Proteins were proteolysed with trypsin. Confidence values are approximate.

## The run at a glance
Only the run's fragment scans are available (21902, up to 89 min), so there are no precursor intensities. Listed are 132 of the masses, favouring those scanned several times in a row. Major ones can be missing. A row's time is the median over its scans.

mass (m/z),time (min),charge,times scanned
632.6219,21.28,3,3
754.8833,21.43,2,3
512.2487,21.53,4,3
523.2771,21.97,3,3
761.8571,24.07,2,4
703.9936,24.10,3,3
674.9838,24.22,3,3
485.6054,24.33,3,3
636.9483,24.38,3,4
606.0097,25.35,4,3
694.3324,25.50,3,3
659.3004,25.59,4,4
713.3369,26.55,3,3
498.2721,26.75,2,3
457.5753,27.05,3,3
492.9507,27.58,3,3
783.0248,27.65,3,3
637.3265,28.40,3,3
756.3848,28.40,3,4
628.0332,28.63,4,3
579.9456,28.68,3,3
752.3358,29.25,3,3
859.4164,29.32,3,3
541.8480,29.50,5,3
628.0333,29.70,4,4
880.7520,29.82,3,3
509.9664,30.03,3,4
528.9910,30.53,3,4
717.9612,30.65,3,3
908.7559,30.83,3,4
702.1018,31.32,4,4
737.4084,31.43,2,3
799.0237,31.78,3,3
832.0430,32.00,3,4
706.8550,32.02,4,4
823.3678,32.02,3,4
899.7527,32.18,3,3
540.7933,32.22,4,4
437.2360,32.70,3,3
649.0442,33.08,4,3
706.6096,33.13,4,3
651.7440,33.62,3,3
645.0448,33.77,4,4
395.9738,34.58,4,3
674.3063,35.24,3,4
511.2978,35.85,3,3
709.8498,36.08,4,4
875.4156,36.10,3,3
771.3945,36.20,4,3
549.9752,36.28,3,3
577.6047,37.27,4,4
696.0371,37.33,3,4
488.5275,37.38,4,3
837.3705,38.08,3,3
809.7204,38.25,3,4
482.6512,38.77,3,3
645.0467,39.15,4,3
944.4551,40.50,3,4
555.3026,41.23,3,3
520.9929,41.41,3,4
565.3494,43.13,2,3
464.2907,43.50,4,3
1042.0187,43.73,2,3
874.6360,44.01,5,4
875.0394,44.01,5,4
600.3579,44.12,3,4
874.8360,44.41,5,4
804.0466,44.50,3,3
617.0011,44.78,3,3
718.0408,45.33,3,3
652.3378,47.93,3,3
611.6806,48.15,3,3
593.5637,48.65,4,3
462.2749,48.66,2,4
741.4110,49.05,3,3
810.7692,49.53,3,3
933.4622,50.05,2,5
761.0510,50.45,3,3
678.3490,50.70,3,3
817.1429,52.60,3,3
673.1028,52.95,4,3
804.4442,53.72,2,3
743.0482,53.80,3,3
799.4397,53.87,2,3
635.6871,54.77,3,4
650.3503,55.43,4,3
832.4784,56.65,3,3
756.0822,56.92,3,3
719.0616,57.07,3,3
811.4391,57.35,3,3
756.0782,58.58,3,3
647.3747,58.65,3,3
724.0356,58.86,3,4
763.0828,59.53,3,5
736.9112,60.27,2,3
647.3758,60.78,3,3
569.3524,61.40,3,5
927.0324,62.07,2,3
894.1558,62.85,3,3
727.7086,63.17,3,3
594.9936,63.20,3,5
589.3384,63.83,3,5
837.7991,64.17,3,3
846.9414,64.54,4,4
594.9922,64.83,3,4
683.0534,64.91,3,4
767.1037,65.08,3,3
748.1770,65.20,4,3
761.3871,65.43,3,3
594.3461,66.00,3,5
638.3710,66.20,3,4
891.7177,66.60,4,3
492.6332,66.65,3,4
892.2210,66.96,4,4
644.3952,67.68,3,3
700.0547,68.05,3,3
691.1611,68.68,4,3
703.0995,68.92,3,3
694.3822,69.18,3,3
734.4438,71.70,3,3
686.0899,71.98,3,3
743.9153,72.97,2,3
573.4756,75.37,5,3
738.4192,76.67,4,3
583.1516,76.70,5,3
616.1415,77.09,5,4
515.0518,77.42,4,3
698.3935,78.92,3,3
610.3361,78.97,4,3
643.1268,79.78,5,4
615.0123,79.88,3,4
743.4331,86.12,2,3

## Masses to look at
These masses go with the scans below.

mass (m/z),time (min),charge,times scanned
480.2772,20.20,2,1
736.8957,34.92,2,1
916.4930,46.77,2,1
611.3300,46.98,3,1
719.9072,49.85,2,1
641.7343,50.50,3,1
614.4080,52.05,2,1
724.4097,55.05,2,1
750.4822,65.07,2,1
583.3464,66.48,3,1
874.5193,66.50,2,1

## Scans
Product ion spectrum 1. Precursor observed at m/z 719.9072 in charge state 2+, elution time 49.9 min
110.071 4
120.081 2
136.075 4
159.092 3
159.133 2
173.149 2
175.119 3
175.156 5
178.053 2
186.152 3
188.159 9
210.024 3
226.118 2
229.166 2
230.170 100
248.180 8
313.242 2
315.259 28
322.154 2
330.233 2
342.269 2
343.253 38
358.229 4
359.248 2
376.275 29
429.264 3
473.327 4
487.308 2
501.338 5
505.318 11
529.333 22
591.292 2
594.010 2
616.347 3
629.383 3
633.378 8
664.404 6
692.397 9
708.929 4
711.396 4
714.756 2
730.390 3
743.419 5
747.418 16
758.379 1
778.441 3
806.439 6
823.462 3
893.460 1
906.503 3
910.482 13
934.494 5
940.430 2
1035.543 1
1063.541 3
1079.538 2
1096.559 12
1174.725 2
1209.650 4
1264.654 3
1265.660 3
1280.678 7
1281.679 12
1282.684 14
Ions assigned: [(376.28, "y1 +K(tmt)"), (505.32, "y2 +E"), (633.38, "y3 +Q"), (747.42, "y4 +N"), (910.48, "y5 +Y"), (1096.56, "y6 +W"), (343.25, "b1 +(tmt)-L"), (529.33, "b2 +W"), (692.40, "b3 +Y"), (806.44, "b4 +N"), (934.49, "b5 +Q"), (1063.54, "b6 +E"), (359.25, "y1-NH3"), (487.31, "y2-H2O"), (616.35, "y3-NH3"), (730.39, "y4-NH3"), (893.46, "y5-NH3"), (1079.54, "y6-NH3"), (315.26, "a1"), (501.34, "a2"), (664.40, "a3"), (778.44, "a4"), (906.50, "a5"), (1035.54, "a6"), (711.40, "prec-NH3++"), (136.08, "immonium Y"), (159.09, "immonium W"), (230.17, "whole tag")]
Likeliest peptide: (tmt)-LWYNQEK(tmt) (high, 99%)

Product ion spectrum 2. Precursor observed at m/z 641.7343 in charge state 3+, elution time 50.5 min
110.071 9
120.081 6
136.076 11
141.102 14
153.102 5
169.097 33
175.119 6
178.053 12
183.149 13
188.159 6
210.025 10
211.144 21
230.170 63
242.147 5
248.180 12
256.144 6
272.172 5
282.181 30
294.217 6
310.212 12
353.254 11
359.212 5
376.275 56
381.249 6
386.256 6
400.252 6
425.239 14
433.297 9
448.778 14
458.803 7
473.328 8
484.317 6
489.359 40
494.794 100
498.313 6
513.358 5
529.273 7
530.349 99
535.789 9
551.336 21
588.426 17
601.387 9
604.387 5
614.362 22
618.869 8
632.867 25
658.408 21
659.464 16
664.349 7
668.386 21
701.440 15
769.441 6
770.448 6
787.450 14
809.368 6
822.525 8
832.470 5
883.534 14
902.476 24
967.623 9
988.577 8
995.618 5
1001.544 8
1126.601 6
Ions assigned: [(376.28, "y1 +K(tmt)"), (489.36, "y2 +L"), (588.43, "y3 +V"), (659.46, "y4 +A"), (822.53, "y5 +Y"), (294.22, "b1++ +(tmt)-K(tmt)"), (988.58, "b5"), (494.79, "b5++"), (551.34, "b6++ +L"), (632.87, "b7++ +Y"), (668.39, "b8++ +A"), (136.08, "immonium Y"), (230.17, "whole tag")]
Likeliest peptide: (tmt)-K(tmt)QTGDLYAVLK(tmt) (high, 99%)

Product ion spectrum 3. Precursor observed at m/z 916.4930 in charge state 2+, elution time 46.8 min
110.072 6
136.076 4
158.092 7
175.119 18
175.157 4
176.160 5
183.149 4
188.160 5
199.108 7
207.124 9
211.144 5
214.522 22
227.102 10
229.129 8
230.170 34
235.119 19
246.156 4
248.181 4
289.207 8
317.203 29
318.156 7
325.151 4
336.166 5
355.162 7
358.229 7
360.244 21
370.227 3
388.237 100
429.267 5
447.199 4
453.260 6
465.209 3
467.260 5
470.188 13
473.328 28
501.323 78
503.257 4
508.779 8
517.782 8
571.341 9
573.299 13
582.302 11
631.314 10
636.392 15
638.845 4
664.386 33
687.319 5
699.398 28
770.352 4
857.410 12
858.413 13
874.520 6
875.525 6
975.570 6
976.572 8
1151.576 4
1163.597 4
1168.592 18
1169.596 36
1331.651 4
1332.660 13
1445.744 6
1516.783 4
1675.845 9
Ions assigned: [(175.12, "y1 +R"), (246.16, "y2 +A"), (503.26, "y5 +DAA"), (631.31, "y6 +Q"), (857.41, "y8 +PE"), (1168.59, "y11 +PLT"), (1331.65, "y12 +Y"), (317.20, "b1 +(tmt)-S"), (388.24, "b2 +A"), (501.32, "b3 +I"), (664.39, "b4 +Y"), (874.52, "b6 +PL"), (975.57, "b7 +T"), (158.09, "y1-NH3"), (229.13, "y2-NH3"), (1151.58, "y11-NH3"), (370.23, "b2-H2O"), (289.21, "a1"), (360.24, "a2"), (473.33, "a3"), (636.39, "a4"), (183.15, "int. PL-CO"), (199.11, "int. TP"), (211.14, "int. PL"), (227.10, "int. PE"), (355.16, "int. PEQ"), (470.19, "int. PEQD"), (136.08, "immonium Y"), (230.17, "whole tag"), (858.41, "y8 13C"), (875.53, "b6 13C")]
Likeliest peptide: (tmt)-SAIYPLTPEQDAAAR (high, 99%)

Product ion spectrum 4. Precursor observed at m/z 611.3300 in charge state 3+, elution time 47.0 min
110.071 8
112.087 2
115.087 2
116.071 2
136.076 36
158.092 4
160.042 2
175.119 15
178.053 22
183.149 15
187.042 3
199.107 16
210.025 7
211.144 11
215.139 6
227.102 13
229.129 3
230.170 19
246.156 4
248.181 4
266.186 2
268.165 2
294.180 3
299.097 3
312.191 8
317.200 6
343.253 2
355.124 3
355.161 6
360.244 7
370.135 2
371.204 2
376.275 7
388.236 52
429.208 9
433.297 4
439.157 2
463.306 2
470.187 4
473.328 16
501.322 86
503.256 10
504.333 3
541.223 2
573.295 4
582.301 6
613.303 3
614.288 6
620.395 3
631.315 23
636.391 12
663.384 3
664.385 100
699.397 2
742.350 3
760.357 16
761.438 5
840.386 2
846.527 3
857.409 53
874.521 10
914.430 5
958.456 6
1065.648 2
The same neutral mass as scan 3, at another charge and at about the same time. The peaks in common include that scan's b3, b4, b6, y1, y2, y5, y6 and y8.
Ions assigned: [(175.12, "y1 +R"), (246.16, "y2 +A"), (503.26, "y5 +DAA"), (631.32, "y6 +Q"), (760.36, "y7 +E"), (857.41, "y8 +P"), (429.21, "y8++"), (958.46, "y9 +T"), (317.20, "b1 +(tmt)-S"), (388.24, "b2 +A"), (501.32, "b3 +I"), (664.39, "b4 +Y"), (761.44, "b5 +P"), (874.52, "b6 +L"), (158.09, "y1-NH3"), (229.13, "y2-NH3"), (371.20, "y4-NH3"), (613.30, "y6-H2O"), (614.29, "y6-NH3"), (742.35, "y7-H2O"), (840.39, "y8-NH3"), (360.24, "a2"), (473.33, "a3"), (636.39, "a4"), (846.53, "a6"), (183.15, "int. PL-CO"), (199.11, "int. TP"), (211.14, "int. PL"), (215.14, "int. LT"), (227.10, "int. PE"), (294.18, "int. PLT-H2O"), (312.19, "int. PLT"), (355.16, "int. PEQ"), (470.19, "int. PEQD"), (541.22, "int. PEQDA"), (112.09, "immonium R-NH3"), (136.08, "immonium Y"), (230.17, "whole tag")]
Likeliest peptide: (tmt)-SAIYPLTPEQDAAAR (high, 99%)

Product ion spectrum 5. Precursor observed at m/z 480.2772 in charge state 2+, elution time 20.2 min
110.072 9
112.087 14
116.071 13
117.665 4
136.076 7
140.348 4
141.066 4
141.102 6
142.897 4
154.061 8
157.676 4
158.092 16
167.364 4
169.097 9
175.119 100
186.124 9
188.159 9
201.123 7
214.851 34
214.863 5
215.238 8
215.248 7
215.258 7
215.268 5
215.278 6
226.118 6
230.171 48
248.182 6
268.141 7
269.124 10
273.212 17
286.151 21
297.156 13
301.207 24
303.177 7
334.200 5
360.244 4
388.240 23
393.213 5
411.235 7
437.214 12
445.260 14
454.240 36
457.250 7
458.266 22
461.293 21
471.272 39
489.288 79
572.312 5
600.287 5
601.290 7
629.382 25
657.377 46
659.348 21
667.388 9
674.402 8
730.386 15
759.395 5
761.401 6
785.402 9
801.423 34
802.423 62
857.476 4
Ions assigned: [(175.12, "y1 +R"), (303.18, "y2 +Q"), (471.27, "y4 +PA"), (572.31, "y5 +T"), (659.35, "y6 +S"), (301.21, "b1 +(tmt)-A"), (388.24, "b2 +S"), (489.29, "b3 +T"), (657.38, "b5 +PA"), (158.09, "y1-NH3"), (286.15, "y2-NH3"), (454.24, "y4-NH3"), (273.21, "a1"), (360.24, "a2"), (461.29, "a3"), (629.38, "a5"), (141.10, "int. PA-CO"), (169.10, "int. PA"), (297.16, "int. PAQ"), (112.09, "immonium R-NH3"), (230.17, "whole tag")]
Likeliest peptide: (tmt)-ASTPAQR (low, 50%); another sequence or form (low, 50%)

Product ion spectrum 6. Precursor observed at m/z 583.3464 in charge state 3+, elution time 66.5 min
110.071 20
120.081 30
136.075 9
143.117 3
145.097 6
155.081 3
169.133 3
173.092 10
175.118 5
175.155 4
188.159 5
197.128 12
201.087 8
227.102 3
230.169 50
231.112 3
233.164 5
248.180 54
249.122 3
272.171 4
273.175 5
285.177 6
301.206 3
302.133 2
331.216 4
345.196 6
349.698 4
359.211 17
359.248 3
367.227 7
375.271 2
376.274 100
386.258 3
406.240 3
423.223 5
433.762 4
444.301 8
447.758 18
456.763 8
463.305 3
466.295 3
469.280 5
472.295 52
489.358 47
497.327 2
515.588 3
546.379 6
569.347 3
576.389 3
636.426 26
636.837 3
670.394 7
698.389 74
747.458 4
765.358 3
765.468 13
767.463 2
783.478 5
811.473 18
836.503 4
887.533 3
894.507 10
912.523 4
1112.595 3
Ions assigned: [(376.27, "y1 +K(tmt)"), (489.36, "y2 +I"), (636.43, "y3 +F"), (765.47, "y4 +E"), (836.50, "y5 +A"), (469.28, "y6++ +T"), (359.21, "b1 +(tmt)-E"), (472.30, "b2 +L"), (569.35, "b3 +P"), (698.39, "b4 +E"), (811.47, "b5 +L"), (912.52, "b6 +T"), (1112.60, "b8 +AE"), (359.25, "y1-NH3"), (747.46, "y4-H2O"), (894.51, "b6-H2O"), (331.22, "a1"), (444.30, "a2"), (670.39, "a4"), (783.48, "a5"), (145.10, "int. TA-CO"), (155.08, "int. TA-H2O"), (173.09, "int. TA"), (201.09, "int. AE"), (227.10, "int. PE"), (302.13, "int. TAE"), (120.08, "immonium F"), (230.17, "whole tag")]
Likeliest peptide: (tmt)-ELPELTAEFIK(tmt) (high, 99%)

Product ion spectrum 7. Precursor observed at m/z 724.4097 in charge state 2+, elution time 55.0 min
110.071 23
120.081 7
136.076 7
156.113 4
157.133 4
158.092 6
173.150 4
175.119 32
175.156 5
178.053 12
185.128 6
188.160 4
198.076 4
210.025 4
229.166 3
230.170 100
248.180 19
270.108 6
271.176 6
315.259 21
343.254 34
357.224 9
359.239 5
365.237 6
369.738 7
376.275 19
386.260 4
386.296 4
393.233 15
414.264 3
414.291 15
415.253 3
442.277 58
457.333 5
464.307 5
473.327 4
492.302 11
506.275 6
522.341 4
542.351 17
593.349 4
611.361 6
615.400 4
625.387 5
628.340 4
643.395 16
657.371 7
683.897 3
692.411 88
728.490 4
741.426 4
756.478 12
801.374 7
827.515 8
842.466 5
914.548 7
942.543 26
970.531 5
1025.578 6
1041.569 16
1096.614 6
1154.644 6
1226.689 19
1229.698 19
Ions assigned: [(175.12, "y1 +R"), (359.24, "y3 +AL"), (506.28, "y4 +M(ox)"), (343.25, "b1 +(tmt)-L"), (414.29, "b2 +A"), (542.35, "b3 +Q"), (643.40, "b4 +T"), (756.48, "b5 +I"), (827.52, "b6 +A"), (942.54, "b7 +D"), (158.09, "y1-NH3"), (271.18, "y2-NH3"), (442.28, "y4-CH4SO"), (628.34, "y6-CH4SO"), (741.43, "y7-CH4SO"), (842.47, "y8-CH4SO"), (970.53, "y9-CH4SO"), (1041.57, "y10-CH4SO"), (625.39, "b4-H2O"), (1025.58, "b8-CH4SO"), (1096.61, "b9-CH4SO"), (315.26, "a1"), (386.30, "a2"), (615.40, "a4"), (728.49, "a5"), (914.55, "a7"), (692.41, "prec-CH4SO++"), (230.17, "whole tag")]
Likeliest peptide: (tmt)-LAQTIADM(ox)ALR (high, 99%)

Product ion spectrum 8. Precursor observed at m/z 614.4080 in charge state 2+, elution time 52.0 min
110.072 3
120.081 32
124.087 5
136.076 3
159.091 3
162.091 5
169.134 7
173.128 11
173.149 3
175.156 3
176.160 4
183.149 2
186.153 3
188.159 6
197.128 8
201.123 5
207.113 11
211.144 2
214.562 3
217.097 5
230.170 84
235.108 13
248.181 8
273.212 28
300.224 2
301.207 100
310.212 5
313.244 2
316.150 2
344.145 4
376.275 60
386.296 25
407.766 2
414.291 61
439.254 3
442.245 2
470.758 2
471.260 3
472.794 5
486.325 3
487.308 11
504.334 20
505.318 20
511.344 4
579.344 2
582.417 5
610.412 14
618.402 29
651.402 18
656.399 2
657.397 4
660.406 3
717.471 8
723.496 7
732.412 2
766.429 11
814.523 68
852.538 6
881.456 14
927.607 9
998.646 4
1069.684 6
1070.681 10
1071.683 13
Ions assigned: [(376.28, "y1 +K(tmt)"), (505.32, "y2 +E"), (618.40, "y3 +L"), (717.47, "y4 +V"), (814.52, "y5 +P"), (407.77, "y5++"), (927.61, "y6 +L"), (301.21, "b1 +(tmt)-A"), (414.29, "b2 +L"), (511.34, "b3 +P"), (610.41, "b4 +V"), (723.50, "b5 +L"), (852.54, "b6 +E"), (487.31, "y2-H2O"), (273.21, "a1"), (386.30, "a2"), (582.42, "a4"), (169.13, "int. PV-CO"), (183.15, "int. LP-CO"), (197.13, "int. PV"), (211.14, "int. LP"), (310.21, "int. LPV"), (439.25, "int. PVLE"), (230.17, "whole tag")]
Likeliest peptide: (tmt)-ALPVLEK(tmt) (high, 99%)

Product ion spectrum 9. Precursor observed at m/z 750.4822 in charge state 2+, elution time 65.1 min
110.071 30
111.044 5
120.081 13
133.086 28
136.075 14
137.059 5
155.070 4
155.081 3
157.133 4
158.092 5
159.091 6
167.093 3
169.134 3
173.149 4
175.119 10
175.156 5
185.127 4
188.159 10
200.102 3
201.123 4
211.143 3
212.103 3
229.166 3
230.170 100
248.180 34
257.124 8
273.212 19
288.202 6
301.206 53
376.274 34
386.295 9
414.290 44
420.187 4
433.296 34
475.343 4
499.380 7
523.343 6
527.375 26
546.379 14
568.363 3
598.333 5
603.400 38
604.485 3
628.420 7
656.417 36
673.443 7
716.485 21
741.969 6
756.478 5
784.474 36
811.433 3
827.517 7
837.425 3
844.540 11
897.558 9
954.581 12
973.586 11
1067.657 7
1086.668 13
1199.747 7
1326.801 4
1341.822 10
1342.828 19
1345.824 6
Ions assigned: [(376.27, "y1 +K(tmt)"), (433.30, "y2 +G"), (546.38, "y3 +L"), (603.40, "y4 +G"), (716.49, "y5 +L"), (844.54, "y6 +Q"), (973.59, "y7 +E"), (1086.67, "y8 +L"), (1199.75, "y9 +L"), (301.21, "b1 +(tmt)-A"), (414.29, "b2 +L"), (527.38, "b3 +L"), (656.42, "b4 +E"), (784.47, "b5 +Q"), (897.56, "b6 +L"), (954.58, "b7 +G"), (1067.66, "b8 +L"), (827.52, "y6-NH3"), (273.21, "a1"), (386.30, "a2"), (499.38, "a3"), (628.42, "a4"), (756.48, "a5"), (741.97, "prec-NH3++"), (230.17, "whole tag")]
Likeliest peptide: (tmt)-ALLEQLGLGK(tmt) (high, 99%)

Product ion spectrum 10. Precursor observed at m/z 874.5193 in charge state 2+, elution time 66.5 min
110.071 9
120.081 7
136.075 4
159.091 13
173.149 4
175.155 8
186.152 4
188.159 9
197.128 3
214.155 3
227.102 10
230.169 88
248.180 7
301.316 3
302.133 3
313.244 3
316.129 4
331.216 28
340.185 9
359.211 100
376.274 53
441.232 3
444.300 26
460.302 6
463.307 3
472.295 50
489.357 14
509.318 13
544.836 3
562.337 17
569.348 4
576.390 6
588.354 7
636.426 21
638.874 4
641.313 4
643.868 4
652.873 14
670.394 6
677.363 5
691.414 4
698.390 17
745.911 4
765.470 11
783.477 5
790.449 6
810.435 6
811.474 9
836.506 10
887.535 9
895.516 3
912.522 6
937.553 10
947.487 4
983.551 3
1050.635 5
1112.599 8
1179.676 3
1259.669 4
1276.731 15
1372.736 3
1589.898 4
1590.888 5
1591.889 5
The same neutral mass as scan 6, at another charge and at about the same time. The peaks in common include scan 6's b5, b6, b8, y1, y2, y3, y4 and y5.
Ions assigned: [(376.27, "y1 +K(tmt)"), (489.36, "y2 +I"), (636.43, "y3 +F"), (765.47, "y4 +E"), (836.51, "y5 +A"), (937.55, "y6 +T"), (1050.64, "y7 +L"), (1179.68, "y8 +E"), (1276.73, "y9 +P"), (638.87, "y9++"), (359.21, "b1 +(tmt)-E"), (472.30, "b2 +L"), (569.35, "b3 +P"), (698.39, "b4 +E"), (811.47, "b5 +L"), (912.52, "b6 +T"), (983.55, "b7 +A"), (1112.60, "b8 +E"), (1259.67, "b9 +F"), (331.22, "a1"), (444.30, "a2"), (670.39, "a4"), (783.48, "a5"), (227.10, "int. PE"), (302.13, "int. TAE"), (340.19, "int. LPE"), (441.23, "int. PELT"), (641.31, "int. PELTAE"), (120.08, "immonium F"), (230.17, "whole tag")]
Likeliest peptide: (tmt)-ELPELTAEFIK(tmt) (high, 99%)

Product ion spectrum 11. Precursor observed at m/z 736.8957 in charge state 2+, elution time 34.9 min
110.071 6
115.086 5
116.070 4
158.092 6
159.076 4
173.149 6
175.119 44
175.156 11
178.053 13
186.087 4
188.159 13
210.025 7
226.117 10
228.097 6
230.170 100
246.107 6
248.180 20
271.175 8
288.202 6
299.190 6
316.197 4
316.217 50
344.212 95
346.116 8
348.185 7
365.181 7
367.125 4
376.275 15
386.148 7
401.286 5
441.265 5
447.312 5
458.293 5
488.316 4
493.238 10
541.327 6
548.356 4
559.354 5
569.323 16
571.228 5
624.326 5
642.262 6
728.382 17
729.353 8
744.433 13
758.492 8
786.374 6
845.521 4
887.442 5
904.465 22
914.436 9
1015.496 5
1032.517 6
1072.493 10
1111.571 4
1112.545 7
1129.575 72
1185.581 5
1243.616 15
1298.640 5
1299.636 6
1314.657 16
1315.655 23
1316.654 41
Ions assigned: [(175.12, "y1 +R"), (288.20, "y2 +I"), (401.29, "y3 +L"), (488.32, "y4 +S"), (559.35, "y5 +A"), (744.43, "y7 +GQ"), (904.47, "y8 +C(cam)"), (1032.52, "y9 +Q"), (1129.58, "y10 +P"), (344.21, "b1 +(tmt)-N"), (441.27, "b2 +P"), (569.32, "b3 +Q"), (729.35, "b4 +C(cam)"), (786.37, "b5 +G"), (914.44, "b6 +Q"), (1072.49, "b8 +AS"), (1185.58, "b9 +L"), (158.09, "y1-NH3"), (271.18, "y2-NH3"), (887.44, "y8-NH3"), (1015.50, "y9-NH3"), (1111.57, "y10-H2O"), (1112.55, "y10-NH3"), (316.22, "a1"), (541.33, "a3"), (728.38, "prec-NH3++"), (159.08, "int. AS"), (186.09, "int. GQ"), (226.12, "int. PQ"), (346.12, "int. QC(cam)G"), (386.15, "int. PQC(cam)"), (571.23, "int. PQC(cam)GQ"), (642.26, "int. PQC(cam)GQA"), (230.17, "whole tag")]
Likeliest peptide: (tmt)-NPQC(cam)GQASLIR (high, 99%)

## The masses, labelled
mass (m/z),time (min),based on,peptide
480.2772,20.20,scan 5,(tmt)-ASTPAQR (only a guess)
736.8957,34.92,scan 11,(tmt)-NPQC(cam)GQASLIR
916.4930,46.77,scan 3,(tmt)-SAIYPLTPEQDAAAR
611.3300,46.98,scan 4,(tmt)-SAIYPLTPEQDAAAR
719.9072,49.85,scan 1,(tmt)-LWYNQEK(tmt)
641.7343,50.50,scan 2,(tmt)-K(tmt)QTGDLYAVLK(tmt)
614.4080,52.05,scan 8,(tmt)-ALPVLEK(tmt)
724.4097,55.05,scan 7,(tmt)-LAQTIADM(ox)ALR
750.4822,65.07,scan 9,(tmt)-ALLEQLGLGK(tmt)
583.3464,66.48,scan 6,(tmt)-ELPELTAEFIK(tmt)
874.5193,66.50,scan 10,(tmt)-ELPELTAEFIK(tmt)